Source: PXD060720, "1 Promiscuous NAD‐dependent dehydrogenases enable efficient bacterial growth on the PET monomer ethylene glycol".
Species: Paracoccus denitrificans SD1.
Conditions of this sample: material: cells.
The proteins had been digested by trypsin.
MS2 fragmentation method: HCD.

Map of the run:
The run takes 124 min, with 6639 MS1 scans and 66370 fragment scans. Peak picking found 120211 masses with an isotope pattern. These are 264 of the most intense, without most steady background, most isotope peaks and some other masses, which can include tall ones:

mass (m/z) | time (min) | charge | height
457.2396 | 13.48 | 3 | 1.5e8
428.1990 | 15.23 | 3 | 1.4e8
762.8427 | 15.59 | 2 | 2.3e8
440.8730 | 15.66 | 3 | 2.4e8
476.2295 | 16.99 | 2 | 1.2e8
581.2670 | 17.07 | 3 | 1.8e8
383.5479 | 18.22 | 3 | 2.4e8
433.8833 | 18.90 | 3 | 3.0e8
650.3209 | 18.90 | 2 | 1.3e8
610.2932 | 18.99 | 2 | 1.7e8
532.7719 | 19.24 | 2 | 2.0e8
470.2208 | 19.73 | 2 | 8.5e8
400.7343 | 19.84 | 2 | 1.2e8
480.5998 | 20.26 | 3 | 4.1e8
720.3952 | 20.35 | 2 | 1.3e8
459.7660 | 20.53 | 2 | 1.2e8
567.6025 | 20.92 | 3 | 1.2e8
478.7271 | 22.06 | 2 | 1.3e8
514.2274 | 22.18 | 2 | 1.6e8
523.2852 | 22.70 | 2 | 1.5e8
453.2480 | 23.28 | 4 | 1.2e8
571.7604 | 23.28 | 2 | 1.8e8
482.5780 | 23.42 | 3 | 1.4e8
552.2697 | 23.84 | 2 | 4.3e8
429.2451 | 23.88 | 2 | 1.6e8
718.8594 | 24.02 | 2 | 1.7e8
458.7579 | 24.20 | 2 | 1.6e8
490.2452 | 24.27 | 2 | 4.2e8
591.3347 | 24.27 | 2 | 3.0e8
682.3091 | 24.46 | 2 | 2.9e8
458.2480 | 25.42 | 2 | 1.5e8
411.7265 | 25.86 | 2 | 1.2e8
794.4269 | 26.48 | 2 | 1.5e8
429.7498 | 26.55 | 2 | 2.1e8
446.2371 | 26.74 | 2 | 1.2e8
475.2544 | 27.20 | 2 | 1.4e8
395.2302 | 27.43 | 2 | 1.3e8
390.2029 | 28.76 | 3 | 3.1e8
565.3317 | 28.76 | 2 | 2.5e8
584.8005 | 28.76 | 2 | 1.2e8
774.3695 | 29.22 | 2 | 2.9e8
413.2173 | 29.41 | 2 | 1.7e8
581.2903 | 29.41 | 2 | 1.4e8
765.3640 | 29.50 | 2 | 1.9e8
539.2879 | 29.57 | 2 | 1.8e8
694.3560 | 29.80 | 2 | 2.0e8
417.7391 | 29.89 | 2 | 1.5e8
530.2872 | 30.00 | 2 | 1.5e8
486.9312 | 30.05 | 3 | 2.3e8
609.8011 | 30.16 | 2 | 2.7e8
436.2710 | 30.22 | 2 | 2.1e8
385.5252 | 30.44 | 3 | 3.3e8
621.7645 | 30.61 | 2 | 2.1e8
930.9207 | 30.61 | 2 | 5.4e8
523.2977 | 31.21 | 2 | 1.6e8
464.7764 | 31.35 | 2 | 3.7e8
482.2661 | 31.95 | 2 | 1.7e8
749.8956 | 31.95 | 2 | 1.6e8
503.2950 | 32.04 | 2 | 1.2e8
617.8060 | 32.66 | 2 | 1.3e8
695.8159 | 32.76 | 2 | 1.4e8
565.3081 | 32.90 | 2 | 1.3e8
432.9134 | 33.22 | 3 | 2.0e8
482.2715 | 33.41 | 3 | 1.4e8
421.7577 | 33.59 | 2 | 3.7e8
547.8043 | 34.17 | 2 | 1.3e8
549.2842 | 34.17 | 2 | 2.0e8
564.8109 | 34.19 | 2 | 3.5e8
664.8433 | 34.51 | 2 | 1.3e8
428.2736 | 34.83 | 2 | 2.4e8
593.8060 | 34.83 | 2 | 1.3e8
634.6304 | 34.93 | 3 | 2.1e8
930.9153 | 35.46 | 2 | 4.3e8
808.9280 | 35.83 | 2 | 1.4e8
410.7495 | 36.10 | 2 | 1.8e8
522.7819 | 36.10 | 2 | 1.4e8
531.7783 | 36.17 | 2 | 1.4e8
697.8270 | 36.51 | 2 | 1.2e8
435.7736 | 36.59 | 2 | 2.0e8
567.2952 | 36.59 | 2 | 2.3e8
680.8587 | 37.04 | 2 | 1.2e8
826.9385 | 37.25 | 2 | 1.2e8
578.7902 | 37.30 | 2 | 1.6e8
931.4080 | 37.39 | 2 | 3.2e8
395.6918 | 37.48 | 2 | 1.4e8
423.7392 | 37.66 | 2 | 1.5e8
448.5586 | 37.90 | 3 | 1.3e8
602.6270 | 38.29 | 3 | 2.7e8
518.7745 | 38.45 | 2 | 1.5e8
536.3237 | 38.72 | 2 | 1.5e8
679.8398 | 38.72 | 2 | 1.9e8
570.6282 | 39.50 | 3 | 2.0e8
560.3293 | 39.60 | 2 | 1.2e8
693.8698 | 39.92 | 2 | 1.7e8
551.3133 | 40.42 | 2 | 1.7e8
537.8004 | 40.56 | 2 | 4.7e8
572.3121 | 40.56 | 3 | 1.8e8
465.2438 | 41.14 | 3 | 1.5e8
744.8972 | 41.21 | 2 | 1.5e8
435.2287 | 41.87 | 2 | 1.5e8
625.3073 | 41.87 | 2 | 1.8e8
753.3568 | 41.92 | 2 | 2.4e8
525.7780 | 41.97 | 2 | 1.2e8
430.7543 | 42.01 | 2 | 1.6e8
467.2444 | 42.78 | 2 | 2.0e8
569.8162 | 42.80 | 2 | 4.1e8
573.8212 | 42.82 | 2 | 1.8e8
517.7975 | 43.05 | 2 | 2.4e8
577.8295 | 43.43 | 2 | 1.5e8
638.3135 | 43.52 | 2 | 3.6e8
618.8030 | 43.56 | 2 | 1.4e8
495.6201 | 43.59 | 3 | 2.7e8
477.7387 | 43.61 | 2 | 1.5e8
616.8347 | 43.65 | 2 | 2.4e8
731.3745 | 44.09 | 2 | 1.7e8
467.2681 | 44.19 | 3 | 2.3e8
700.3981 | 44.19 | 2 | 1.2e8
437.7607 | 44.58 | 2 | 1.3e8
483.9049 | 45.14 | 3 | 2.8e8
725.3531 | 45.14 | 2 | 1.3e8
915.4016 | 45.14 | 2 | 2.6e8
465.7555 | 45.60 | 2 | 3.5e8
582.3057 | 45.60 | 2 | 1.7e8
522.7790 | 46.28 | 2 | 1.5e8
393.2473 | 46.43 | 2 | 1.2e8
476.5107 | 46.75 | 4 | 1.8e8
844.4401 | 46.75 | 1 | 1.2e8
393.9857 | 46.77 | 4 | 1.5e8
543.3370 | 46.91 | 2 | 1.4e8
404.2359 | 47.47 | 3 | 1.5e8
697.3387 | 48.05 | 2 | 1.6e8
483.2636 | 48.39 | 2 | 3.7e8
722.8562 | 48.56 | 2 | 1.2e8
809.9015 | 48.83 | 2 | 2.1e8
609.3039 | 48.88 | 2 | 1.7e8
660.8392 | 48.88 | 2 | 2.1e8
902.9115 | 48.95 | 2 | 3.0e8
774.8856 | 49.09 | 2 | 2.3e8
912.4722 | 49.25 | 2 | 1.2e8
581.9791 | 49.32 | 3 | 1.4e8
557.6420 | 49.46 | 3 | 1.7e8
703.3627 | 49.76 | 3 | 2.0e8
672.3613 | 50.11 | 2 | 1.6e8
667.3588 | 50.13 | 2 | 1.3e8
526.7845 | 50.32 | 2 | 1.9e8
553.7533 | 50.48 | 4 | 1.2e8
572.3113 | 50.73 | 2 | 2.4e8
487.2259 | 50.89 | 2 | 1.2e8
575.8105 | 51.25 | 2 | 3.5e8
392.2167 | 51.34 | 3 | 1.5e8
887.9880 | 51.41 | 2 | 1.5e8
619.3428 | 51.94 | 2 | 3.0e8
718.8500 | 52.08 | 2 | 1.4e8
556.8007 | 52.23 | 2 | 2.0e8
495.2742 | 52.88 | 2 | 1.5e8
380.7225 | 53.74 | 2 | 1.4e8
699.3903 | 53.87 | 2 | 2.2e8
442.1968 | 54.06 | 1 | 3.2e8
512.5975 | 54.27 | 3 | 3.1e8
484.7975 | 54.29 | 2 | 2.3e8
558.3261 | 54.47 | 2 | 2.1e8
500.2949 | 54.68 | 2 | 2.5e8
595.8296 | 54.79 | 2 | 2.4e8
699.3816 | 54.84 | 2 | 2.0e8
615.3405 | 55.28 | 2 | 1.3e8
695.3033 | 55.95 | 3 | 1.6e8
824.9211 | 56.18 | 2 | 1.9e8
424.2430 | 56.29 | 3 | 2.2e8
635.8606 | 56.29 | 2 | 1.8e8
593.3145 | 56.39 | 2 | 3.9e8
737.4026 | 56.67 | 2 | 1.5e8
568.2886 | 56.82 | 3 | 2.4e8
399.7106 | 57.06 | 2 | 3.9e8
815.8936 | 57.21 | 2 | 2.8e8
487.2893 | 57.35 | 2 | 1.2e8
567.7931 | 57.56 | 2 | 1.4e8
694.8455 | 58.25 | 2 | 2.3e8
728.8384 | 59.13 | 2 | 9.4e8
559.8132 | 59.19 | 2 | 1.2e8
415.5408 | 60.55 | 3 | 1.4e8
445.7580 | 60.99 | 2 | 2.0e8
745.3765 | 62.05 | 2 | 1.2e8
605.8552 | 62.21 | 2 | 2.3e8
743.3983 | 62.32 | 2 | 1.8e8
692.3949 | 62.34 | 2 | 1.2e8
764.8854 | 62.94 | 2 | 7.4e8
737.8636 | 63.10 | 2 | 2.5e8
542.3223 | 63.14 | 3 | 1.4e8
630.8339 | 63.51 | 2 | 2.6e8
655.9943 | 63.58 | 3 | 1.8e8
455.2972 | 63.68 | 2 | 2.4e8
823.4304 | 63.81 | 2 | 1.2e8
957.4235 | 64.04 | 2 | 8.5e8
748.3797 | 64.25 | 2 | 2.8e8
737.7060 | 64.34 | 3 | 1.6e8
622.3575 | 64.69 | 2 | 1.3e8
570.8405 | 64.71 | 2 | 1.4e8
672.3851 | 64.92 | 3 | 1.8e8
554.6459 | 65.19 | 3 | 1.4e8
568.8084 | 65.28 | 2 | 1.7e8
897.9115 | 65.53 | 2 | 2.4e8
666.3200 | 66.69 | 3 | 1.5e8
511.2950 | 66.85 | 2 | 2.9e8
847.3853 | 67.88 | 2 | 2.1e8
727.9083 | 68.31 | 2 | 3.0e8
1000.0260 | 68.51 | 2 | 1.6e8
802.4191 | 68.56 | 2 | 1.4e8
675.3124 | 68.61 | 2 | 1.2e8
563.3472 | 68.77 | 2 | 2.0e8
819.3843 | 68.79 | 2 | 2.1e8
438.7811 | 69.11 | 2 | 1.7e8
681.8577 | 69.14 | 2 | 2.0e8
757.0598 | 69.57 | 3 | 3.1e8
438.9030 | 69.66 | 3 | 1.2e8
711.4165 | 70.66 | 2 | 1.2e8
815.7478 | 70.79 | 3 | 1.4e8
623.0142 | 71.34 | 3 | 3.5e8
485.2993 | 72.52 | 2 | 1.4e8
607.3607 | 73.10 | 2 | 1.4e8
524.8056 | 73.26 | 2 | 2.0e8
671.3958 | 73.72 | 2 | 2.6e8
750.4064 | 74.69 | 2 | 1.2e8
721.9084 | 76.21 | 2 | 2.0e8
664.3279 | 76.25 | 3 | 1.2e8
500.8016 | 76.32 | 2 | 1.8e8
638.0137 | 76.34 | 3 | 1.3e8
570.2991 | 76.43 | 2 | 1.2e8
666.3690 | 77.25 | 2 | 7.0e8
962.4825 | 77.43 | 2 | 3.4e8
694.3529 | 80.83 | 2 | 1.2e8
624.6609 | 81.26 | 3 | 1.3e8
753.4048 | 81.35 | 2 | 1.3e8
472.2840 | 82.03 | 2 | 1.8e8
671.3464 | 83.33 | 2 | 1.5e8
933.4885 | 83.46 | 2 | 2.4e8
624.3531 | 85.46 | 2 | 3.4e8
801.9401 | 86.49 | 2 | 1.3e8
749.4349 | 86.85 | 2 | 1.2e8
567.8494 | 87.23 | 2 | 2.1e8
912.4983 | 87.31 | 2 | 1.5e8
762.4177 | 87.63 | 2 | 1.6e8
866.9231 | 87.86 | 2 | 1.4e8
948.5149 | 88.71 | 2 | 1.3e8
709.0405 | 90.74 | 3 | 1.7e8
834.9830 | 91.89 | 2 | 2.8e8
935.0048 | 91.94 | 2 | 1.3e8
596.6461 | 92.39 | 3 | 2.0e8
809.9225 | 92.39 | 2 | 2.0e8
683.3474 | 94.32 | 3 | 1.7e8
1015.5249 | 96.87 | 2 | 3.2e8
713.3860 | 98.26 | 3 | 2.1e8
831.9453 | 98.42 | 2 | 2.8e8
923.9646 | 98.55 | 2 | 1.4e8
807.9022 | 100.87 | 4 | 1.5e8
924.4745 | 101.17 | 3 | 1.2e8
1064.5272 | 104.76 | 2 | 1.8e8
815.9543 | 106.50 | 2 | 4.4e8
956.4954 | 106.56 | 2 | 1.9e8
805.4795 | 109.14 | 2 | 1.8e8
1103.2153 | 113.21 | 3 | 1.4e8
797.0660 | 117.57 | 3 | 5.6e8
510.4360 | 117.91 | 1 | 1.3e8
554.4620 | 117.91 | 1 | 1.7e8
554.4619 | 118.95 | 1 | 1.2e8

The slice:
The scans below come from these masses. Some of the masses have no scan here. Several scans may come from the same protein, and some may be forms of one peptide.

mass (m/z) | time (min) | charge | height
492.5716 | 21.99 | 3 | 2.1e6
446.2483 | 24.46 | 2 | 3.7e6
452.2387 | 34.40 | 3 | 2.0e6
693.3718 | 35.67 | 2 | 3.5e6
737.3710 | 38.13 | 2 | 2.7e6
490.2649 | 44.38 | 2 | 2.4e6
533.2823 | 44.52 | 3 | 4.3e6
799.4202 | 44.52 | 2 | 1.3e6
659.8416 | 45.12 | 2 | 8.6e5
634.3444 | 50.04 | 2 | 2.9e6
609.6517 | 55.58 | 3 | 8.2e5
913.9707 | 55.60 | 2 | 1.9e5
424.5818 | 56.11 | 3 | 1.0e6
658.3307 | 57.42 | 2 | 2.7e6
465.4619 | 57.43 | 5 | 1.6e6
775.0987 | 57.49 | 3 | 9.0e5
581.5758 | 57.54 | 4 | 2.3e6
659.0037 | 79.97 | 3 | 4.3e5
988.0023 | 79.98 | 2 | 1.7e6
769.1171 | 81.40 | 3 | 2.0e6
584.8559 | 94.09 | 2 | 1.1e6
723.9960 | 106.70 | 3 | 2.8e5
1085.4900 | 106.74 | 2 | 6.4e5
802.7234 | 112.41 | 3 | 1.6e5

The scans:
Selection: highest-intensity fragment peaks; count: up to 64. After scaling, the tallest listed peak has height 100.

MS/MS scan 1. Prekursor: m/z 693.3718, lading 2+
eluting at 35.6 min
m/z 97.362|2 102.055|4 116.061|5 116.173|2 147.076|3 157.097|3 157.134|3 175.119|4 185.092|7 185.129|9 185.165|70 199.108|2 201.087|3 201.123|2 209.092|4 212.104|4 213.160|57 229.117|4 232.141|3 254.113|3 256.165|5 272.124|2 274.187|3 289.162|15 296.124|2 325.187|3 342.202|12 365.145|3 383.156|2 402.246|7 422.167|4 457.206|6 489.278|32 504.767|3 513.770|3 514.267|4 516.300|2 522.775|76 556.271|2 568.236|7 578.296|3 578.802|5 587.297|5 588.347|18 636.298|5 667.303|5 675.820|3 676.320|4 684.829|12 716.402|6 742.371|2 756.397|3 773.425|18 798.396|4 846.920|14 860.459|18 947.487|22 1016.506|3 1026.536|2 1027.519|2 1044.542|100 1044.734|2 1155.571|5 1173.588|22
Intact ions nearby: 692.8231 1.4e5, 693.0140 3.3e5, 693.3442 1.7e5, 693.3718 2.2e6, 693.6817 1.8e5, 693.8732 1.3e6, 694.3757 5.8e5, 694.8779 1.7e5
Sequence: LVEPSSGQVSLGGR
P(correct): 0.99
Competing matches: none close
Annotated peaks: y1+ +R = 175.12, y2+ +G = 232.14, y3+ +G = 289.16, y4+ +L = 402.25, y5+ +S = 489.28, y6+ +V = 588.35, y7+ +Q = 716.40, y8+ +G = 773.43, y9+ +S = 860.46, y10+ +S = 947.49, y11+ +P = 1044.54, y11++ = 522.78, y12+ +E = 1173.59, y12++ = 587.30, b2+ +LV = 213.16, b3+ +E = 342.20, b8+ = 798.40, y8-NH3+ = 756.40, y11-H2O+ = 1026.54, y11-NH3+ = 1027.52, y11-H2O++ = 513.77, y11-NH3++ = 514.27, y12-H2O+ = 1155.57, y12-H2O++ = 578.30, a2+ = 185.17, internal PS-CO = 157.10, internal PS = 185.09, internal SL = 201.12, internal VE = 229.12, internal PSS-H2O = 254.11, internal PSS = 272.12, internal PSSGQ = 457.21, internal PSSGQV = 556.27, imm E = 102.06

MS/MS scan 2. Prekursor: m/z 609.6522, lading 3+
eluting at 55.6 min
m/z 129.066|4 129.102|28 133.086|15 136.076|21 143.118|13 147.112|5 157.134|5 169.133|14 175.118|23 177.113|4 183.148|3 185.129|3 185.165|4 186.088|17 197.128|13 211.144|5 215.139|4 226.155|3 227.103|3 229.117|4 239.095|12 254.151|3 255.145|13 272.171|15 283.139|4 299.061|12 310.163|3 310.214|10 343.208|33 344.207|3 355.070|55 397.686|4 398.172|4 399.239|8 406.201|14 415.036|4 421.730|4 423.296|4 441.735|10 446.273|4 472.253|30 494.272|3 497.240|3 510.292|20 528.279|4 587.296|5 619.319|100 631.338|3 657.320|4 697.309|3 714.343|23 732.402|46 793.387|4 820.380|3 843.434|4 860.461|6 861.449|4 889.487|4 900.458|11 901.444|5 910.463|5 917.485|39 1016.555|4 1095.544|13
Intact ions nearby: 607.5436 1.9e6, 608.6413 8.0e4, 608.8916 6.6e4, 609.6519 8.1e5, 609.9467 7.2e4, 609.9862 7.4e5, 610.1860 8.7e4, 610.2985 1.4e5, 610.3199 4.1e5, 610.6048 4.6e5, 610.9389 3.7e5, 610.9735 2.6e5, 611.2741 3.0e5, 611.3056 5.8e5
Sequence: GNKVEEGPVGQIFEAPR
P(correct): 0.99
Competing matches: none close
Annotated peaks: y1+ +R = 175.12, y2+ +P = 272.17, y3+ +A = 343.21, y4+ +E = 472.25, y5+ +F = 619.32, y5++ = 310.16, y6+ +I = 732.40, y7+ +Q = 860.46, y8+ +G = 917.49, y9+ +V = 1016.56, b4+ = 399.24, b5+ +E = 528.28, b6+ +E = 657.32, b7+ +G = 714.34, b8++ +P = 406.20, b9+ +V = 910.46, b11+ +GQ = 1095.54, y2-NH3+ = 255.15, y7-NH3+ = 843.43, y7-H2O++ = 421.73, y8-NH3+ = 900.46, b3-NH3+ = 283.14, b7-NH3+ = 697.31, b8-H2O+ = 793.39, b8-NH3++ = 397.69, internal PV-CO = 169.13, internal GQ = 186.09, internal PV = 197.13, internal VE = 229.12, internal GPV = 254.15

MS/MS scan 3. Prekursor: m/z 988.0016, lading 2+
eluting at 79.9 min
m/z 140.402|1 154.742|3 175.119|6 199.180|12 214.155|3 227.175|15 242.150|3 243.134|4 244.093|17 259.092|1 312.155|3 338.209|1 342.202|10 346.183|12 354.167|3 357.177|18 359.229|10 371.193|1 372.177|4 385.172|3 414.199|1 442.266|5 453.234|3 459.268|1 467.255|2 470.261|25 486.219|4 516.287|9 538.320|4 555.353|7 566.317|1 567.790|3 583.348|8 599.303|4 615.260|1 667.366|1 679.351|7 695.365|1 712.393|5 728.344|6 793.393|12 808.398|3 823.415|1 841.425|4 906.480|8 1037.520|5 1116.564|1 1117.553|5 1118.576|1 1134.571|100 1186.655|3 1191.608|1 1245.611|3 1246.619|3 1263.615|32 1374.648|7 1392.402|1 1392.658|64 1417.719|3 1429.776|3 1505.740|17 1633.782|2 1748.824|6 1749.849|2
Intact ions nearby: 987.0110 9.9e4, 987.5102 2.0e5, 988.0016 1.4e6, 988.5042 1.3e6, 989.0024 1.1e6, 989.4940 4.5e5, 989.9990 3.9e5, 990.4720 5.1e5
Sequence: LLDQIEEPMLNYGIGNR
P(correct): 0.99
Competing matches: none close
Annotated peaks: y1+ +R = 175.12, y3+ +GN = 346.18, y4+ +I = 459.27, y5+ +G = 516.29, y6+ +Y = 679.35, y7+ +N = 793.39, y8+ +L = 906.48, y9+ +M = 1037.52, y10+ +P = 1134.57, y10++ = 567.79, y11+ +E = 1263.62, y12+ +E = 1392.66, y13+ +I = 1505.74, y15+ +DQ = 1748.82, b2+ +LL = 227.18, b3+ +D = 342.20, b4+ +Q = 470.26, b5+ +I = 583.35, b6+ +E = 712.39, b7+ +E = 841.43, y10-NH3+ = 1117.55, y11-H2O+ = 1245.61, y12-H2O+ = 1374.65, y14-H2O++ = 808.40, b4-NH3+ = 453.23, b5-NH3+ = 566.32, b6-NH3+ = 695.37, b7-H2O+ = 823.42, a2+ = 199.18, a4+ = 442.27, a5+ = 555.35, internal QI-CO = 214.16, internal QI = 242.15, internal IE = 243.13, internal DQ = 244.09, internal EE = 259.09, internal IEE-H2O = 354.17, internal LDQ = 357.18, internal QIE = 371.19, internal IEE = 372.18, internal DQIE = 486.22, y11-H2O+ isotope = 1246.62

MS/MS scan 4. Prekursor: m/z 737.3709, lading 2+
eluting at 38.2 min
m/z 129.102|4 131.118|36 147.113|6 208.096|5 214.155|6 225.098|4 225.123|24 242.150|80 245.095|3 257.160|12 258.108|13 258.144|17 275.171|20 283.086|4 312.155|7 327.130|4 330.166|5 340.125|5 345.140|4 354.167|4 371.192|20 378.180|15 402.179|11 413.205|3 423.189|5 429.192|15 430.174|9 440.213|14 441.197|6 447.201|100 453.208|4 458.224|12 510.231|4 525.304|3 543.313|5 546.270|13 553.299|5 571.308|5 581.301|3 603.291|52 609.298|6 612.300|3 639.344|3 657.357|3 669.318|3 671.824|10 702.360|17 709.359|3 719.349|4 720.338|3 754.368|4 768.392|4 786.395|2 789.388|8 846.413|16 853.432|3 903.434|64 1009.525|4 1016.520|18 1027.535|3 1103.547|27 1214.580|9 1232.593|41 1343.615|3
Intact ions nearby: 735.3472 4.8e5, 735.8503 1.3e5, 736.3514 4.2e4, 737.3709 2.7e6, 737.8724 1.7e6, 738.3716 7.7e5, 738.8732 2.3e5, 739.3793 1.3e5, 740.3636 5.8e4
Sequence: unassigned

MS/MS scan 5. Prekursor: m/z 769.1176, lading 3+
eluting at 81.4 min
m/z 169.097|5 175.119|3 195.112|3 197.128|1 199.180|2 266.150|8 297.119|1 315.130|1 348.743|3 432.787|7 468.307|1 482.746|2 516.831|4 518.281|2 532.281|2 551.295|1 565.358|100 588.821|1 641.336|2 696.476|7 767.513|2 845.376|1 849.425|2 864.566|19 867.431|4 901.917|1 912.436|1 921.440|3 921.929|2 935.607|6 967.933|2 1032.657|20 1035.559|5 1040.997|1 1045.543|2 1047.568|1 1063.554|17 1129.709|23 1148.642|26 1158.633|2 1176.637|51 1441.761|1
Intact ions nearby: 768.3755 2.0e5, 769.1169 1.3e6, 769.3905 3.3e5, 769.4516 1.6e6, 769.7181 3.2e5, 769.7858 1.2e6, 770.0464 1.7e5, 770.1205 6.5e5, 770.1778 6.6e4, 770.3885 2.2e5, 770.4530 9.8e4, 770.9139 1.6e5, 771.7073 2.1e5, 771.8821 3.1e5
Sequence: EGQVARPEPVIPPAPAPLLVVR
P(correct): 0.99
Competing matches: none close
Annotated peaks: y1+ +R = 175.12, y6+ = 696.48, y6++ = 348.74, y7+ +A = 767.51, y8+ +P = 864.57, y8++ = 432.79, y9+ +A = 935.61, y9++ = 468.31, y10+ +P = 1032.66, y10++ = 516.83, y11+ +P = 1129.71, y11++ = 565.36, b3+ +EGQ = 315.13, b6+ +VAR = 641.34, b8+ +PE = 867.43, b9++ +P = 482.75, b10+ +V = 1063.55, b10++ = 532.28, b11+ +I = 1176.64, b11++ = 588.82, b3-H2O+ = 297.12, b8-H2O+ = 849.43, b10-H2O+ = 1045.54, b11-H2O+ = 1158.63, a10+ = 1035.56, a11+ = 1148.64, internal PA = 169.10, internal PP = 195.11, internal PV = 197.13, internal PPA = 266.15

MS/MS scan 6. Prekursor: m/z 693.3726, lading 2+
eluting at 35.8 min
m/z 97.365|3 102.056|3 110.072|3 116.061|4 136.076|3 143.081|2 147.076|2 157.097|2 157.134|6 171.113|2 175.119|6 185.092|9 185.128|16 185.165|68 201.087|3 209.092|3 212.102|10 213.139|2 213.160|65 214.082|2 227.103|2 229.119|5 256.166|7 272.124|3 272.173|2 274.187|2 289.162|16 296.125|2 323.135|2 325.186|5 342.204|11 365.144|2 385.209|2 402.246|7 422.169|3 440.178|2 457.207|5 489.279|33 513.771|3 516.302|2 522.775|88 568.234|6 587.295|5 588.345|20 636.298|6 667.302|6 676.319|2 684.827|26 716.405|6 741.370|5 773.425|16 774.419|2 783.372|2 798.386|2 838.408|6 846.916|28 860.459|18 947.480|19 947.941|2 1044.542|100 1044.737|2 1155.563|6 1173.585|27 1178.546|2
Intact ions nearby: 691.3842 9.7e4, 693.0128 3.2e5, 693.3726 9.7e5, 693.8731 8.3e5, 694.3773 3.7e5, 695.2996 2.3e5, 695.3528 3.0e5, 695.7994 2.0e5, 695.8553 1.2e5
Same precursor as scan 1 and at about the same time. Recurring here: that scan's y6+, y7+, y8+, y9+, y11+, y11++, y12+ and y12++.
Sequence: LVEPSSGQVSLGGR
P(correct): 0.99
Competing matches: none close
Annotated peaks: y1+ +R = 175.12, y3+ +GG = 289.16, y4+ +L = 402.25, y5+ +S = 489.28, y6+ +V = 588.35, y7+ +Q = 716.41, y8+ +G = 773.43, y9+ +S = 860.46, y11+ +PS = 1044.54, y11++ = 522.78, y12+ +E = 1173.59, y12++ = 587.30, b2+ +LV = 213.16, b3+ +E = 342.20, y11-H2O++ = 513.77, a2+ = 185.17, internal PS-CO = 157.10, internal LG = 171.11, internal PS = 185.09, internal EP-H2O = 209.09, internal EP = 227.10, internal VE = 229.12, internal PSS = 272.12, internal PSSGQ = 457.21, imm E = 102.06

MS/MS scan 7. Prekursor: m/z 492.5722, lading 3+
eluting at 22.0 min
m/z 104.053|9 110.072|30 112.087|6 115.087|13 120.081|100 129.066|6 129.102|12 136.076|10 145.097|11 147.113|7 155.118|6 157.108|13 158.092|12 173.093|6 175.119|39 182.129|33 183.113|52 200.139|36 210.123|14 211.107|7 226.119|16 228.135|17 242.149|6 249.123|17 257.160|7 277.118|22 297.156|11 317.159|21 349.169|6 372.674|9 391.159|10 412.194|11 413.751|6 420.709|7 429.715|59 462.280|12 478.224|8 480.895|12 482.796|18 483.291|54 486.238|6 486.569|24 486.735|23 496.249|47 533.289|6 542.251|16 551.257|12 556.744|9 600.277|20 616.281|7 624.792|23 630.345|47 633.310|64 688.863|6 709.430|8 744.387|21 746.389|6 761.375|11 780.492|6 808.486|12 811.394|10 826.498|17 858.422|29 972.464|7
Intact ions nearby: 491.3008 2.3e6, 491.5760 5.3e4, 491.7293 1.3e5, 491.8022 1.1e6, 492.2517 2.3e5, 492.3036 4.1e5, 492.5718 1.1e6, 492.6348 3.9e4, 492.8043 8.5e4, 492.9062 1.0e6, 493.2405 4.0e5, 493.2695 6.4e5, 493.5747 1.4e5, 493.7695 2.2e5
Sequence: QVFENPQHGYTR
P(correct): 0.99
Competing matches: none close
Annotated peaks: y1+ +R = 175.12, y4+ +GYT = 496.25, y5+ +H = 633.31, y5++ = 317.16, y6+ +Q = 761.38, y7+ +P = 858.42, y7++ = 429.72, y8+ +N = 972.46, y8++ = 486.74, y9++ +E = 551.26, y10++ +F = 624.79, b2+ +QV = 228.14, y1-H2O+ = 157.11, y1-NH3+ = 158.09, y5-NH3+ = 616.28, y6-NH3++ = 372.67, y7-H2O++ = 420.71, y8-NH3++ = 478.22, y9-H2O++ = 542.25, b2-H2O+ = 210.12, b2-NH3+ = 211.11, b4-H2O+ = 486.24, b5-H2O+ = 600.28, a2+ = 200.14, prec-H2O+++ = 486.57, internal PQ = 226.12, internal FE-CO = 249.12, internal FE = 277.12, internal FEN = 391.16, imm H = 110.07, imm R-NH3 = 112.09, imm F = 120.08, imm Y = 136.08

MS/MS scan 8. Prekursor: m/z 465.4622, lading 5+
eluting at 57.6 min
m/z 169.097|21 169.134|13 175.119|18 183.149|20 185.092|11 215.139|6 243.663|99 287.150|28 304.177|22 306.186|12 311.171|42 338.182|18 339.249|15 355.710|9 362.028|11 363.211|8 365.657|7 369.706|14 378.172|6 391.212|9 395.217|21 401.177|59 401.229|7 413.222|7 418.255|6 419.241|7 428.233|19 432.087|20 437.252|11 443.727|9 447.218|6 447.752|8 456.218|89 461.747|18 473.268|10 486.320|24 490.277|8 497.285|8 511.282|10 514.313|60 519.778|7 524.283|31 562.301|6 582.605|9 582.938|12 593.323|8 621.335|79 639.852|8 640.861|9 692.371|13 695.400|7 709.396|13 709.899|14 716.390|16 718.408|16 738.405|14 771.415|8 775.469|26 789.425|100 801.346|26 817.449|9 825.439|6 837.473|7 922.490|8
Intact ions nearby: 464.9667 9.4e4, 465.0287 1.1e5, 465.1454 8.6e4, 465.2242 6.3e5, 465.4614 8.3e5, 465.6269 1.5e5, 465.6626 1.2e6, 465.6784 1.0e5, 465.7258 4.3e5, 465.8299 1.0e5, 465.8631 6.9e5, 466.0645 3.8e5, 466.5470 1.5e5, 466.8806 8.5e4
Sequence: FRPIPSPIHPVGHVPAPSVYR
P(correct): 0.99
Competing matches: none close
Annotated peaks: y1+ +R = 175.12, y2+ +Y = 338.18, y3+ +V = 437.25, y4+ +S = 524.28, y5+ +P = 621.34, y5++ = 311.17, y6+ +A = 692.37, y7+ +P = 789.43, y7++ = 395.22, y12++ = 639.85, b2+ +FR = 304.18, b3+ +P = 401.23, b4+ +I = 514.31, b5++ +P = 306.19, b13++ = 718.41, y3-H2O+ = 419.24, y7-H2O+ = 771.42, b2-NH3+ = 287.15, b4-NH3+ = 497.29, b12-H2O++ = 640.86, b13-H2O++ = 709.40, a4+ = 486.32, internal PA = 169.10, internal PS = 185.09, internal HPVG = 391.21, internal PVGHV = 490.28, b13-H2O++ isotope = 709.90

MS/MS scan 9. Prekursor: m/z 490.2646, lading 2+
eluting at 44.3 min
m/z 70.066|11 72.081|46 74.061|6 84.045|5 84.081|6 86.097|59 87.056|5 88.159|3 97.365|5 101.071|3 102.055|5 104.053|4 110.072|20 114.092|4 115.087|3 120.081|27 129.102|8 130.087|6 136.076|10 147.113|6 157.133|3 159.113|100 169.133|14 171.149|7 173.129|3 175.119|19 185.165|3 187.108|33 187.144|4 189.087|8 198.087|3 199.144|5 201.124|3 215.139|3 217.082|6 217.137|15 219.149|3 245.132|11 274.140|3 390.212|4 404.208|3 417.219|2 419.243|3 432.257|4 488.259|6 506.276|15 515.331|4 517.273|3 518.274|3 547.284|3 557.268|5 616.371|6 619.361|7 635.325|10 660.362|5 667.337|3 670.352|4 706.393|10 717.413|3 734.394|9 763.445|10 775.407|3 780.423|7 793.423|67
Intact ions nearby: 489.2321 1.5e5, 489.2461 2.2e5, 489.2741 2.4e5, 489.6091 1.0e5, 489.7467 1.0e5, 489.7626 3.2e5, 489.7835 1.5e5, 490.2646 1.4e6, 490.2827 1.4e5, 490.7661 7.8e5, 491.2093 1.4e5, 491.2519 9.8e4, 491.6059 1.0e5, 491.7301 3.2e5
Sequence: SVSSLSLMR
P(correct): 0.99
Competing matches: none close
Annotated peaks: y1+ +R = 175.12, y3+ +LM = 419.24, y4+ +S = 506.28, y5+ +L = 619.36, y6+ +S = 706.39, y7+ +S = 793.42, b2+ +SV = 187.11, b3+ +S = 274.14, y4-NH3++ = 245.13, y7-H2O+ = 775.41, a2+ = 159.11, internal SL-CO = 173.13, internal SL = 201.12, imm V = 72.08, imm L/I = 86.10, imm M = 104.05

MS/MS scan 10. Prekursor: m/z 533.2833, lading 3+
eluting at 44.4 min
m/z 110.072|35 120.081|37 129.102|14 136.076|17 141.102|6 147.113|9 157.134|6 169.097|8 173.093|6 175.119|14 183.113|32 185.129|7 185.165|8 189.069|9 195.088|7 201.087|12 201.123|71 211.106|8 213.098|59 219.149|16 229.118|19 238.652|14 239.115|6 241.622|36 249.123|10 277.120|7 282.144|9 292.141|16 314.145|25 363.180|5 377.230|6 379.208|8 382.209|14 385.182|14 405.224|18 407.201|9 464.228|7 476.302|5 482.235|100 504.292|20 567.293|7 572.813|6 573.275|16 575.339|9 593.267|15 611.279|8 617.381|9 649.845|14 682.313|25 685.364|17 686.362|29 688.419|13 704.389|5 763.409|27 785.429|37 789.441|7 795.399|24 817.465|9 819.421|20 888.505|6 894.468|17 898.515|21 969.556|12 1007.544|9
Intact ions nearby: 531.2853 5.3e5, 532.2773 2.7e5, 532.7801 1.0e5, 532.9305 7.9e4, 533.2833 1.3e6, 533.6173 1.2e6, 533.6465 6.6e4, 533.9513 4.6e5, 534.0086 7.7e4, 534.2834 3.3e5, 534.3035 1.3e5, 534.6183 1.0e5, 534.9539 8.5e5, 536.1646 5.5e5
Sequence: EVAPGHLVLAEPATHG
P(correct): 0.99
Competing matches: none close
Annotated peaks: y2+ +HG = 213.10, y3+ +T = 314.15, y4+ +A = 385.18, y5+ +P = 482.24, y5++ = 241.62, y6+ +E = 611.28, y7+ +A = 682.31, y8+ +L = 795.40, y9+ +V = 894.47, y10+ +L = 1007.54, y11++ +H = 572.81, y13++ +PG = 649.85, y14++ +A = 685.36, b2+ +EV = 229.12, y2-H2O+ = 195.09, y5-H2O+ = 464.23, y6-H2O+ = 593.27, b2-H2O+ = 211.11, b3-H2O+ = 282.14, b6-H2O+ = 573.28, b7-H2O+ = 686.36, b8-H2O+ = 785.43, b9-H2O+ = 898.52, b10-H2O+ = 969.56, a2+ = 201.12, internal AP-CO = 141.10, internal LA-CO = 157.13, internal AP = 169.10, internal AT = 173.09, internal LA = 185.13, internal AE = 201.09, internal TH = 239.12, internal PGH = 292.14, internal APGH = 363.18, internal PGHL = 405.22, internal PATH = 407.20, internal PGHLV = 504.29, imm H = 110.07

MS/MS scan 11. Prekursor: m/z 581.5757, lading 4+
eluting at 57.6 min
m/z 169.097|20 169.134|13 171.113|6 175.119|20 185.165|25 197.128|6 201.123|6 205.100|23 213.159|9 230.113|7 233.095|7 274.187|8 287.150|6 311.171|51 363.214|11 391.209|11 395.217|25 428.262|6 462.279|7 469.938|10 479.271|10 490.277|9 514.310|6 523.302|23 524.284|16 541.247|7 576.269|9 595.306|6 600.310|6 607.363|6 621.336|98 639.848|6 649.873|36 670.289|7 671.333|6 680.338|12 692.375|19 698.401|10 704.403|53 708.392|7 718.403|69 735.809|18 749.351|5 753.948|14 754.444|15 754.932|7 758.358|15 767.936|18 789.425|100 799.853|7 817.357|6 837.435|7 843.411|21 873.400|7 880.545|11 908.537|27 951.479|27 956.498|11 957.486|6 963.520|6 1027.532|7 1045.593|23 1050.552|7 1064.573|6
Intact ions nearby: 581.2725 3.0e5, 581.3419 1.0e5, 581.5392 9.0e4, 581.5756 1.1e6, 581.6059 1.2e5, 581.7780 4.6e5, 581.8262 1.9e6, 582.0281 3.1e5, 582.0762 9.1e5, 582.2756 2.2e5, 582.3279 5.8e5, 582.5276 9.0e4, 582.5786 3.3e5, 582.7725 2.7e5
The same neutral mass as scan 8, in a different charge state and at about the same time. The peaks in common include that scan's y1+, y4+, y5+, y5++, y6+, y7+, y7++ and y12++.
Sequence: FRPIPSPIHPVGHVPAPSVYR
P(correct): 0.99
Competing matches: none close
Annotated peaks: y1+ +R = 175.12, y4+ +SVY = 524.28, y5+ +P = 621.34, y5++ = 311.17, y6+ +A = 692.38, y7+ +P = 789.43, y7++ = 395.22, y12++ = 639.85, b4+ = 514.31, b6+ +PS = 698.40, b8+ +PI = 908.54, b9+ +H = 1045.59, b9++ = 523.30, b12++ +PVG = 649.87, b13++ +H = 718.40, b13+++ = 479.27, b14++ +V = 767.94, y10-H2O+ = 1064.57, b2-NH3+ = 287.15, a8+ = 880.55, internal PA = 169.10, internal PV-CO = 169.13, internal PV = 197.13, internal HPVG = 391.21, internal PVGHV = 490.28

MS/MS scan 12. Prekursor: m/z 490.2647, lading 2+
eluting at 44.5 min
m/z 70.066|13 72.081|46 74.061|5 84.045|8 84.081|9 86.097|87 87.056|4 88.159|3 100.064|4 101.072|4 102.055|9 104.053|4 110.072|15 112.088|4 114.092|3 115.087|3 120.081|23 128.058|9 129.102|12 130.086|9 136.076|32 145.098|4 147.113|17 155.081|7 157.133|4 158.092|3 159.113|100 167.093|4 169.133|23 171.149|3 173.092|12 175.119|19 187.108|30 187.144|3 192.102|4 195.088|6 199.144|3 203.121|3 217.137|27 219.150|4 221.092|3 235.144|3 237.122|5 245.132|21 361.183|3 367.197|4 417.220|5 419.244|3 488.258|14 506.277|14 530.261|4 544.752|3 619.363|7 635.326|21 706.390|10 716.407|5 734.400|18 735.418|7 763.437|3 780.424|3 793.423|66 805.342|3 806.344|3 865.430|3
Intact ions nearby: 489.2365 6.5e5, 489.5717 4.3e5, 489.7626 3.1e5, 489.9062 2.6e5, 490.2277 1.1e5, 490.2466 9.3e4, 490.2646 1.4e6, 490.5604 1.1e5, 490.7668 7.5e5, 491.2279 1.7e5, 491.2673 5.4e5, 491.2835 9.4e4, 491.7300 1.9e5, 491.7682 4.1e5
The same precursor as scan 9 and at about the same time. Recurring here: scan 9's b2+, y1+, y3+, y4+, y5+, y6+ and y7+.
Sequence: SVSSLSLMR
P(correct): 0.99
Competing matches: none close
Annotated peaks: y1+ +R = 175.12, y3+ +LM = 419.24, y4+ +S = 506.28, y5+ +L = 619.36, y6+ +S = 706.39, y7+ +S = 793.42, b2+ +SV = 187.11, y1-NH3+ = 158.09, a2+ = 159.11, internal LM-CO = 217.14, internal LM = 245.13, imm V = 72.08, imm L/I = 86.10, imm M = 104.05, imm R-NH3 = 112.09

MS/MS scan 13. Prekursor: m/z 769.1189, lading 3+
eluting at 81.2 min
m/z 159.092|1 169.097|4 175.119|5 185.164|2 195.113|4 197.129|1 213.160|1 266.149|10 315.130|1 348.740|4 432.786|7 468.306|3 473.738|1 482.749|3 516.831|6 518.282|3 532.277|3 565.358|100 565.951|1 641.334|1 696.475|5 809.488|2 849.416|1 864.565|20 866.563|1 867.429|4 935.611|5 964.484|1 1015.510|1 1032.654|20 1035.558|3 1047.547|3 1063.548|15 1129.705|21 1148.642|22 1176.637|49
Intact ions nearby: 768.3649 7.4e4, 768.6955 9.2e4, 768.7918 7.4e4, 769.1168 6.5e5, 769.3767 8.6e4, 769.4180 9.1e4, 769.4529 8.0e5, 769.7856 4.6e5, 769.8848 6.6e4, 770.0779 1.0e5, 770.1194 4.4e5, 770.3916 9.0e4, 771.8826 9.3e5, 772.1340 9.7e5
The same precursor as scan 5 and at about the same time. Recurring here: scan 5's y8+, y8++, y9+, y9++, y10+, y10++, y11+ and y11++.
Sequence: EGQVARPEPVIPPAPAPLLVVR
P(correct): 0.99
Competing matches: none close
Annotated peaks: y1+ +R = 175.12, y6+ = 696.48, y6++ = 348.74, y8+ +PA = 864.57, y8++ = 432.79, y9+ +A = 935.61, y9++ = 468.31, y10+ +P = 1032.65, y10++ = 516.83, y11+ +P = 1129.71, y11++ = 565.36, b3+ +EGQ = 315.13, b6+ +VAR = 641.33, b8+ +PE = 867.43, b9+ +P = 964.48, b9++ = 482.75, b10+ +V = 1063.55, b10++ = 532.28, b11+ +I = 1176.64, b8-H2O+ = 849.42, b9-H2O++ = 473.74, a10+ = 1035.56, a11+ = 1148.64, internal PA = 169.10, internal VI-CO = 185.16, internal PP = 195.11, internal PV = 197.13, internal VI = 213.16, internal PPA = 266.15

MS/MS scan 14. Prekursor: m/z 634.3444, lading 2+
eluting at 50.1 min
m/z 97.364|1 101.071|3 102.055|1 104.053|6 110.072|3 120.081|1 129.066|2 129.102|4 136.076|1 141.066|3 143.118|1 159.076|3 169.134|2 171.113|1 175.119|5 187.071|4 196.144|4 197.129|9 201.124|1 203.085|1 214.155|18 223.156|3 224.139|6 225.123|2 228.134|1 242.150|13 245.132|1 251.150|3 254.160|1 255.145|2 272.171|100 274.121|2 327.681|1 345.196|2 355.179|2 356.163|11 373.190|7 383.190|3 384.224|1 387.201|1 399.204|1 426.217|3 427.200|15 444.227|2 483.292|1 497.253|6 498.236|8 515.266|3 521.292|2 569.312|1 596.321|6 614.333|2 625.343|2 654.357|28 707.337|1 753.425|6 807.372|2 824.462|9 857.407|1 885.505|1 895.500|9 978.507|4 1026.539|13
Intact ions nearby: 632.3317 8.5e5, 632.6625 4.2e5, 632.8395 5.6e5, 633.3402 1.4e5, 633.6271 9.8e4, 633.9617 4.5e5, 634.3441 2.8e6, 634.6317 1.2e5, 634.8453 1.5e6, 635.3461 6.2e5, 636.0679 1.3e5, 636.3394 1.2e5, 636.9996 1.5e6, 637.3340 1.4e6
Sequence: QLMAAVPVADPR
P(correct): 0.99
Competing matches: none close
Annotated peaks: y1+ +R = 175.12, y2+ +P = 272.17, y3+ +D = 387.20, y6+ +PVA = 654.36, y6++ = 327.68, y7+ +V = 753.43, y8+ +A = 824.46, y9+ +A = 895.50, y10+ +M = 1026.54, b2+ +QL = 242.15, b3+ +M = 373.19, b4+ +A = 444.23, b5+ +A = 515.27, b6+ +V = 614.33, y2-H2O+ = 254.16, y2-NH3+ = 255.15, b2-H2O+ = 224.14, b2-NH3+ = 225.12, b3-H2O+ = 355.18, b3-NH3+ = 356.16, b4-H2O+ = 426.22, b4-NH3+ = 427.20, b5-H2O+ = 497.25, b5-NH3+ = 498.24, b6-H2O+ = 596.32, b10-H2O+ = 978.51, a1+ = 101.07, a2+ = 214.16, a3+ = 345.20, prec-H2O++ = 625.34, internal AV-CO = 143.12, internal AD-CO = 159.08, internal VP-CO = 169.13, internal AV = 171.11, internal AD = 187.07, internal VP = 197.13, internal MA = 203.09, internal LM = 245.13, internal MAA = 274.12, internal PVAD = 383.19, imm M = 104.05

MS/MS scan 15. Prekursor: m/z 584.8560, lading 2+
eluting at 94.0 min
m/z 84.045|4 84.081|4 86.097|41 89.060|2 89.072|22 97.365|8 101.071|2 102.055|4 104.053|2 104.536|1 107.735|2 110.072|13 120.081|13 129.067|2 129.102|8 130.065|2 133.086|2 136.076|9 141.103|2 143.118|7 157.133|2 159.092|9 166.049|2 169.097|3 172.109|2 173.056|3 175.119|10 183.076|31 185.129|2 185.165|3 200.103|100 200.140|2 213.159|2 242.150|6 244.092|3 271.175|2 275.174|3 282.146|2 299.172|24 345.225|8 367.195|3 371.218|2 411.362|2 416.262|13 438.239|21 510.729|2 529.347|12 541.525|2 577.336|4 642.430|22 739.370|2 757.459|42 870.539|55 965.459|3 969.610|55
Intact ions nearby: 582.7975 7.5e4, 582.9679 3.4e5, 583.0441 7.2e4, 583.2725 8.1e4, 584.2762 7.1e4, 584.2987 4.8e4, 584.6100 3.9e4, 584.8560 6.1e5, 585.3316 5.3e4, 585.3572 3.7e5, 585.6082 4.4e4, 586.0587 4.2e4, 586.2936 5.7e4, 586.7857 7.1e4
Sequence: AQVLDLLAGLR
P(correct): 0.99
Competing matches: none close
Annotated peaks: y1+ +R = 175.12, y3+ +GL = 345.23, y4+ +A = 416.26, y5+ +L = 529.35, y6+ +L = 642.43, y7+ +D = 757.46, y8+ +L = 870.54, y9+ +V = 969.61, b2+ +AQ = 200.10, b3+ +V = 299.17, b2-NH3+ = 183.08, b3-NH3+ = 282.15, a2+ = 172.11, a3+ = 271.18, internal AG = 129.07, internal LA-CO = 157.13, internal LA = 185.13, internal VL-CO = 185.17, internal VL = 213.16, internal LAG = 242.15, imm Q-NH3 = 84.05, imm L/I = 86.10, imm Q = 101.07

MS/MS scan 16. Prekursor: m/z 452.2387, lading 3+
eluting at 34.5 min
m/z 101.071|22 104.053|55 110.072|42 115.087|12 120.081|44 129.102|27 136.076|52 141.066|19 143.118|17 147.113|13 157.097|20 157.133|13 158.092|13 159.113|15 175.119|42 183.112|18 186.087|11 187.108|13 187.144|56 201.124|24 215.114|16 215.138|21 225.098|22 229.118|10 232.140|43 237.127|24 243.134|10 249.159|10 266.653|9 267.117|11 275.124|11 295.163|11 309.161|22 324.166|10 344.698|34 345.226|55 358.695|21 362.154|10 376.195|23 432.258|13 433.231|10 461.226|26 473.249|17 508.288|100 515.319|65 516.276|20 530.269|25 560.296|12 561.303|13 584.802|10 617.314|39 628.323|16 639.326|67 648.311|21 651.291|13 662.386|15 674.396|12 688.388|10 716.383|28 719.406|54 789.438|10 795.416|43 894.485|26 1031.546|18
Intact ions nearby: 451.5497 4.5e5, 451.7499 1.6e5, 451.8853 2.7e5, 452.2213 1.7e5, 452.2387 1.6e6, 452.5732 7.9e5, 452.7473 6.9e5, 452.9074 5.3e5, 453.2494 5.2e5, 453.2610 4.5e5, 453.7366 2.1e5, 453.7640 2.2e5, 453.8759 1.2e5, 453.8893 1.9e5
Sequence: VSHHVGVMYLGR
P(correct): 0.99
Competing matches: none close
Annotated peaks: y1+ +R = 175.12, y2+ +G = 232.14, y3+ +L = 345.23, y4+ +Y = 508.29, y5+ +M = 639.33, y7+ +GV = 795.42, y8+ +V = 894.49, y9+ +H = 1031.55, y9++ = 516.28, y10++ +H = 584.80, y11++ +S = 628.32, b2+ +VS = 187.11, b3+ +H = 324.17, b4+ +H = 461.23, b5+ +V = 560.30, b6+ +G = 617.31, b6++ = 309.16, b7+ +V = 716.38, b7++ = 358.70, y1-NH3+ = 158.09, y2-NH3+ = 215.11, a2+ = 159.11, a4+ = 433.23, a7+ = 688.39, internal VG-CO = 129.10, internal VG = 157.10, internal SH = 225.10, internal HH = 275.12, internal SHH = 362.15, imm M = 104.05, imm H = 110.07, imm Y = 136.08

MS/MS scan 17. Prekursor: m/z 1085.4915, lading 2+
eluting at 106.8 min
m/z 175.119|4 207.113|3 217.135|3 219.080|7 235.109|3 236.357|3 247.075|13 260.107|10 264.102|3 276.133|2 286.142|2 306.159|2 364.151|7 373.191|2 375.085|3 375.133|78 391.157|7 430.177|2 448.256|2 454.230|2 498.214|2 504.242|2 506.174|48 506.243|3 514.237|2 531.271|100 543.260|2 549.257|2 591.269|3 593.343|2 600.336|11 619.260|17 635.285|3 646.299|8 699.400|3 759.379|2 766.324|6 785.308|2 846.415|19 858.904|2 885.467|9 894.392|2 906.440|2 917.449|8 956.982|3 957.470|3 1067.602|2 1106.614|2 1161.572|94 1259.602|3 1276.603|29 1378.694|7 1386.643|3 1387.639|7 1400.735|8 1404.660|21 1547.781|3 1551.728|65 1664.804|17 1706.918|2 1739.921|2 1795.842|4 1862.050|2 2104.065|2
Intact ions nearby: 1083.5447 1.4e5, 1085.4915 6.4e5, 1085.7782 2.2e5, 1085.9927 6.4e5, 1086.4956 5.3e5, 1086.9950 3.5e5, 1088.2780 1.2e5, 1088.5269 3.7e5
Sequence: DMQMIFQDPFASLDPQMR
P(correct): 0.99
Competing matches: none close
Annotated peaks: y1+ +R = 175.12, y2+ +M = 306.16, y4+ +PQ = 531.27, y5+ +D = 646.30, y6+ +L = 759.38, y7+ +S = 846.42, y8+ +A = 917.45, y10+ +PF = 1161.57, y11+ +D = 1276.60, y12+ +Q = 1404.66, y13+ +F = 1551.73, y14+ +I = 1664.80, y15+ +M = 1795.84, b2+ +DM = 247.08, b3+ +Q = 375.13, b4+ +M = 506.17, b5+ +I = 619.26, b6+ +F = 766.32, b7+ +Q = 894.39, y4-NH3+ = 514.24, y12-H2O+ = 1386.64, y12-NH3+ = 1387.64, a2+ = 219.08, internal MQ = 260.11, internal FQ = 276.13, internal QMI = 373.19, internal LDPQ = 454.23, internal IFQD = 504.24

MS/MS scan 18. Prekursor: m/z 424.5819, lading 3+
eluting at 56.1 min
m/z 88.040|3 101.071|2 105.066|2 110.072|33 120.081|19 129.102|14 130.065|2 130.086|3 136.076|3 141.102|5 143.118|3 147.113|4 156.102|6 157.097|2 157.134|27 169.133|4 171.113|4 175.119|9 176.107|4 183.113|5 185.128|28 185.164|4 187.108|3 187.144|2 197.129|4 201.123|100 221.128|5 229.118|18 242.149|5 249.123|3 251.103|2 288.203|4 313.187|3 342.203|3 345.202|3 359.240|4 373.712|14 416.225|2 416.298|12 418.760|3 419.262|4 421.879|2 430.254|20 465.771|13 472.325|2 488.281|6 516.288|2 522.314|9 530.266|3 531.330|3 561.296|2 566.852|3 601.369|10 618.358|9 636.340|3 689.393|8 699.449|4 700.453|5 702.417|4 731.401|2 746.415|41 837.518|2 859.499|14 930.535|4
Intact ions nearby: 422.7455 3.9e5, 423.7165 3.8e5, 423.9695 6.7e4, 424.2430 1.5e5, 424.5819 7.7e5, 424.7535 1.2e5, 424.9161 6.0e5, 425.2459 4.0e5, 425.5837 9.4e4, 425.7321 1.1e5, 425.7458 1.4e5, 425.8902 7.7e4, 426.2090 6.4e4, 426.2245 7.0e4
Sequence: DILALGASDLRK
P(correct): 0.99
Competing matches: none close
Annotated peaks: y1+ +K = 147.11, y3+ +LR = 416.30, y4+ +D = 531.33, y5+ +S = 618.36, y6+ +A = 689.39, y6++ = 345.20, y7+ +G = 746.42, y7++ = 373.71, y8+ +L = 859.50, y8++ = 430.25, y9+ +A = 930.54, y9++ = 465.77, y10++ +L = 522.31, b2+ +DI = 229.12, b3+ +L = 342.20, y1-H2O+ = 129.10, y1-NH3+ = 130.09, a1+ = 88.04, a2+ = 201.12, internal LG-CO = 143.12, internal LA-CO = 157.13, internal LG = 171.11, internal LA = 185.13, internal ALG = 242.15, internal ALGA = 313.19
Further peaks fit a co-eluting peptide: FTLEALR (2+, m/z 425.24): y1+ = 175.12, b2+ = 249.12, y2+ = 288.20, y3+ = 359.24, y4+ = 488.28, y5+ = 601.37, y6+ = 702.42

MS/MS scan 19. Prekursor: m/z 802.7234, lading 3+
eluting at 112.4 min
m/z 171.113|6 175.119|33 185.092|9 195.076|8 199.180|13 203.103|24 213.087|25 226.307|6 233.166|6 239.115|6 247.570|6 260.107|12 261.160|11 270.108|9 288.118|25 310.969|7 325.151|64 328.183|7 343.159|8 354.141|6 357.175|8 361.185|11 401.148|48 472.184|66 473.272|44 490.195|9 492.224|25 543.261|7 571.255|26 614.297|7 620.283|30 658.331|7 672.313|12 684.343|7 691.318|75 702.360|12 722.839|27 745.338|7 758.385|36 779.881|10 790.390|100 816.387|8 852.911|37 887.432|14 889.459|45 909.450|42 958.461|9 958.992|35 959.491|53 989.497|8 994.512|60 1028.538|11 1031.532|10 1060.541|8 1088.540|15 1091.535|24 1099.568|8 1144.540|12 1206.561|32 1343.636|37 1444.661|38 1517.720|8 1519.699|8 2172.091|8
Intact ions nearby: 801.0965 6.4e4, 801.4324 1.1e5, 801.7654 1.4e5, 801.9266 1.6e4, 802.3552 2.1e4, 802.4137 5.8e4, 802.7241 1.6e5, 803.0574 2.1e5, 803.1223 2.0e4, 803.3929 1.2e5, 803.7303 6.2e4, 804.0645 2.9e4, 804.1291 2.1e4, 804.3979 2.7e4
Sequence: ETGMAVLFITHDMAVVAQMADR
P(correct): 0.99
Competing matches: none close
Annotated peaks: y1+ +R = 175.12, y3+ +AD = 361.19, y4+ +M = 492.22, y5+ +Q = 620.28, y6+ +A = 691.32, y7+ +V = 790.39, y8+ +V = 889.46, y10+ +MA = 1091.54, y11+ +D = 1206.56, y12+ +H = 1343.64, y12++ = 672.31, y13+ +T = 1444.66, y13++ = 722.84, y15++ +FI = 852.91, y16++ +L = 909.45, y17++ +V = 958.99, y18++ +A = 994.51, y20++ +GM = 1088.54, b3+ +ETG = 288.12, b5+ +MA = 490.20, b7+ +VL = 702.36, b12++ = 658.33, b14+ +MA = 1517.72, b2-H2O+ = 213.09, b3-H2O+ = 270.11, b4-H2O+ = 401.15, b5-H2O+ = 472.18, b6-H2O+ = 571.26, b7-H2O+ = 684.34, a2+ = 203.10, internal AV = 171.11, internal LF-CO = 233.17, internal TH = 239.12, internal QM = 260.11, internal LF = 261.16, internal THD = 354.14, y17++ isotope = 959.49

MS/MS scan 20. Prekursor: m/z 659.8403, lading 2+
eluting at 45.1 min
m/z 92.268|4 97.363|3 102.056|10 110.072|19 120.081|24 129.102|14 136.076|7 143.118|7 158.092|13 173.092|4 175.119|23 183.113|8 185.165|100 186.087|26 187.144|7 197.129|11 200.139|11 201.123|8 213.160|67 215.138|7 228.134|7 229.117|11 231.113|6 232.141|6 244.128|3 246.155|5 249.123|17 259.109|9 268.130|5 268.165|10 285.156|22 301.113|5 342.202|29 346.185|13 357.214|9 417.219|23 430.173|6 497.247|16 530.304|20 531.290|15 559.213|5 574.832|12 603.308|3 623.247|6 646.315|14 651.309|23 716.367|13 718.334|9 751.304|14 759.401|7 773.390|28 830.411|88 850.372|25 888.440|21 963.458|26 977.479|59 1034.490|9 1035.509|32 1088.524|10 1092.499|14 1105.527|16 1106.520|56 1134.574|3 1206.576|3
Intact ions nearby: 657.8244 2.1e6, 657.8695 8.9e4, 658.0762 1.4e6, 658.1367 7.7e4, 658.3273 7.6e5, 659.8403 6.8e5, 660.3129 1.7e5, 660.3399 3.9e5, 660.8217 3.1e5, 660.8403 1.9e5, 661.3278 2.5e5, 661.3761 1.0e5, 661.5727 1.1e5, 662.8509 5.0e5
Sequence: LVEFGGGEIANGR
P(correct): 0.99
Competing matches: none close
Annotated peaks: y1+ +R = 175.12, y2+ +G = 232.14, y3+ +N = 346.19, y4+ +A = 417.22, y5+ +I = 530.30, y7+ +GE = 716.37, y8+ +G = 773.39, y9+ +G = 830.41, y10+ +F = 977.48, y11+ +E = 1106.52, b2+ +LV = 213.16, b3+ +E = 342.20, b6+ +FGG = 603.31, y1-NH3+ = 158.09, a2+ = 185.17, internal AN = 186.09, internal VE-CO = 201.12, internal VE = 229.12, internal GGGE = 301.11, imm E = 102.06, imm F = 120.08

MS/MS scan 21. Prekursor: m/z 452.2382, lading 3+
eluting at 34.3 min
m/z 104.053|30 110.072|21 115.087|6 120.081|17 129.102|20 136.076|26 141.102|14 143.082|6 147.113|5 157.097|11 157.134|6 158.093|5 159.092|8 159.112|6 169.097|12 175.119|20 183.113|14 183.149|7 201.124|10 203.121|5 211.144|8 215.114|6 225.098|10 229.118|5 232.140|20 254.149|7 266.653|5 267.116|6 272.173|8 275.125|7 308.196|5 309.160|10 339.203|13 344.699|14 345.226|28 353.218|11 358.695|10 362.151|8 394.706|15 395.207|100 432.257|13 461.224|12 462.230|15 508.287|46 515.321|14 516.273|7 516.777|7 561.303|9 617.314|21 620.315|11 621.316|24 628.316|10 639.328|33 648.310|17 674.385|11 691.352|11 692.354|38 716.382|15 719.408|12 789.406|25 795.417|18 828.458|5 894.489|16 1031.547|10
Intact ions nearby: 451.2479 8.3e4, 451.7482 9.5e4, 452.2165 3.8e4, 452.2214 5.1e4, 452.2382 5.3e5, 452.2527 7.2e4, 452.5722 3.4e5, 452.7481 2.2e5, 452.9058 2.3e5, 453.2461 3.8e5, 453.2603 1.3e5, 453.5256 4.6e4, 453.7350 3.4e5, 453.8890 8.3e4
Same precursor as scan 16 and at about the same time. Shared peaks include that scan's y3+, y4+, y5+, y7+, y8+, y9+, y9++ and y11++.
Sequence: VSHHVGVMYLGR
P(correct): 0.99
Competing matches: none close
Annotated peaks: y1+ +R = 175.12, y2+ +G = 232.14, y3+ +L = 345.23, y4+ +Y = 508.29, y5+ +M = 639.33, y7+ +GV = 795.42, y8+ +V = 894.49, y9+ +H = 1031.55, y9++ = 516.27, y11++ +SH = 628.32, b4+ = 461.22, b6+ +VG = 617.31, b6++ = 309.16, b7+ +V = 716.38, b7++ = 358.70, y1-NH3+ = 158.09, y2-NH3+ = 215.11, b2-H2O+ = 169.10, a2+ = 159.11, internal VG-CO = 129.10, internal VG = 157.10, internal SH = 225.10, internal HH = 275.13, imm M = 104.05, imm H = 110.07, imm Y = 136.08, y9++ isotope = 516.78

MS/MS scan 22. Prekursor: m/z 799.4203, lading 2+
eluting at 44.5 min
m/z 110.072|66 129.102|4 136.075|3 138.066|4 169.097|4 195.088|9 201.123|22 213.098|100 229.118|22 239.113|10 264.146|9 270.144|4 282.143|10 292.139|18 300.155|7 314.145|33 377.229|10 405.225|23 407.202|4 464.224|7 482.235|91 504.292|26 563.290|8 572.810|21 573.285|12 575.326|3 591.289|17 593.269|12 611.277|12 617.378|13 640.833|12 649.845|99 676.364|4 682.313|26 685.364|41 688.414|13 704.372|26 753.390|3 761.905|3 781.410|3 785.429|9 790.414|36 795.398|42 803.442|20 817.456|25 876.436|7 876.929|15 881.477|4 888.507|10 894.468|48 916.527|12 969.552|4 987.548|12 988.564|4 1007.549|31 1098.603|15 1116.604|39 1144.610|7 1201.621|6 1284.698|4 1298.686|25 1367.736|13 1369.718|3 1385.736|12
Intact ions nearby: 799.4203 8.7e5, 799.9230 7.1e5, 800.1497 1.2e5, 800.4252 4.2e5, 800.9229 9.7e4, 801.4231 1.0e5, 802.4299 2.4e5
Same neutral mass as scan 10, in a different charge state and at about the same time. Shared peaks include that scan's y6+, y7+, y8+, y9+, y10+, y11++, y13++ and y14++.
Sequence: EVAPGHLVLAEPATHG
P(correct): 0.99
Competing matches: none close
Annotated peaks: y2+ +HG = 213.10, y3+ +T = 314.15, y5+ +PA = 482.24, y6+ +E = 611.28, y7+ +A = 682.31, y8+ +L = 795.40, y9+ +V = 894.47, y10+ +L = 1007.55, y11+ +H = 1144.61, y11++ = 572.81, y12+ +G = 1201.62, y13+ +P = 1298.69, y13++ = 649.85, y14+ +A = 1369.72, y14++ = 685.36, b2+ +EV = 229.12, b3+ +A = 300.16, b6+ +PGH = 591.29, b7+ +L = 704.37, b8+ +V = 803.44, b9+ +L = 916.53, b11+ +AE = 1116.60, b13+ +PA = 1284.70, b14+ +T = 1385.74, b15++ +H = 761.91, y2-H2O+ = 195.09, y5-H2O+ = 464.22, y6-H2O+ = 593.27, y13-H2O++ = 640.83, y14-H2O++ = 676.36, b3-H2O+ = 282.14, b8-H2O+ = 785.43, b10-H2O+ = 969.55, b11-H2O+ = 1098.60, b14-H2O+ = 1367.74, a2+ = 201.12, a6+ = 563.29, prec-H2O++ = 790.41, internal AP = 169.10, internal TH = 239.11, internal PAT = 270.14, internal PGH = 292.14, internal PGHL = 405.23, internal PATH = 407.20, internal PGHLV = 504.29, internal PGHLVL = 617.38, imm H = 110.07

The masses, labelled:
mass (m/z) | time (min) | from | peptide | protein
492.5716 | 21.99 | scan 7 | QVFENPQHGYTR | Glutathione import ATP-binding protein GsiA (A1AZM7)
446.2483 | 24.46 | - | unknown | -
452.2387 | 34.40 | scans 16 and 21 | VSHHVGVMYLGR | Glutathione import ATP-binding protein GsiA (A1AZM7)
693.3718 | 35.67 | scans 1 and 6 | LVEPSSGQVSLGGR | Glutathione import ATP-binding protein GsiA (A1AZM7)
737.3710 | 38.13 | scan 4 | unknown | -
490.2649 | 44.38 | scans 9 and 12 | SVSSLSLMR | Glutathione import ATP-binding protein GsiA (A1AZM7)
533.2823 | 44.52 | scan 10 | EVAPGHLVLAEPATHG | Glutathione import ATP-binding protein GsiA (A1AZM7)
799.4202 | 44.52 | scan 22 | EVAPGHLVLAEPATHG | Glutathione import ATP-binding protein GsiA (A1AZM7)
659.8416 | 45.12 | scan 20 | LVEFGGGEIANGR | Glutathione import ATP-binding protein GsiA (A1AZM7)
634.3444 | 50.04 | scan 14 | QLMAAVPVADPR | Glutathione import ATP-binding protein GsiA (A1AZM7)
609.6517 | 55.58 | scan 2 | GNKVEEGPVGQIFEAPR | Glutathione import ATP-binding protein GsiA (A1AZM7)
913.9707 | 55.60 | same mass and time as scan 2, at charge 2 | GNKVEEGPVGQIFEAPR | Glutathione import ATP-binding protein GsiA (A1AZM7)
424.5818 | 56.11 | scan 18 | DILALGASDLRK | Glutathione import ATP-binding protein GsiA (A1AZM7)
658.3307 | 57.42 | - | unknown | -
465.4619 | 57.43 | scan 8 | FRPIPSPIHPVGHVPAPSVYR | Glutathione import ATP-binding protein GsiA (A1AZM7)
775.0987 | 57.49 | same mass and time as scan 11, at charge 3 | FRPIPSPIHPVGHVPAPSVYR | Glutathione import ATP-binding protein GsiA (A1AZM7)
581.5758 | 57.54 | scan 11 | FRPIPSPIHPVGHVPAPSVYR | Glutathione import ATP-binding protein GsiA (A1AZM7)
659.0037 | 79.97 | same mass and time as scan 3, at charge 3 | LLDQIEEPMLNYGIGNR | Glutathione import ATP-binding protein GsiA (A1AZM7)
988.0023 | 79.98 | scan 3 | LLDQIEEPMLNYGIGNR | Glutathione import ATP-binding protein GsiA (A1AZM7)
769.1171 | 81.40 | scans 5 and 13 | EGQVARPEPVIPPAPAPLLVVR | Glutathione import ATP-binding protein GsiA (A1AZM7)
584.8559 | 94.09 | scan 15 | AQVLDLLAGLR | a variant or close relative of Glutathione import ATP-binding protein GsiA (A1AZM7)
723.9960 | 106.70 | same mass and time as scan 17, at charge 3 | DMQMIFQDPFASLDPQMR | Glutathione import ATP-binding protein GsiA (A1AZM7)
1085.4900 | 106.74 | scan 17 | DMQMIFQDPFASLDPQMR | Glutathione import ATP-binding protein GsiA (A1AZM7)
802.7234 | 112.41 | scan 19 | ETGMAVLFITHDMAVVAQMADR | Glutathione import ATP-binding protein GsiA (A1AZM7)

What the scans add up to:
- Scans 1, 2, 3, 5, 6, 7, 8, 9, 10, 11, 12, 13, 14, 15, 16, 17, 18, 19, 20, 21 and 22: 15 peptides of Glutathione import ATP-binding protein GsiA (Pden_0609, A1AZM7) or of its close relatives.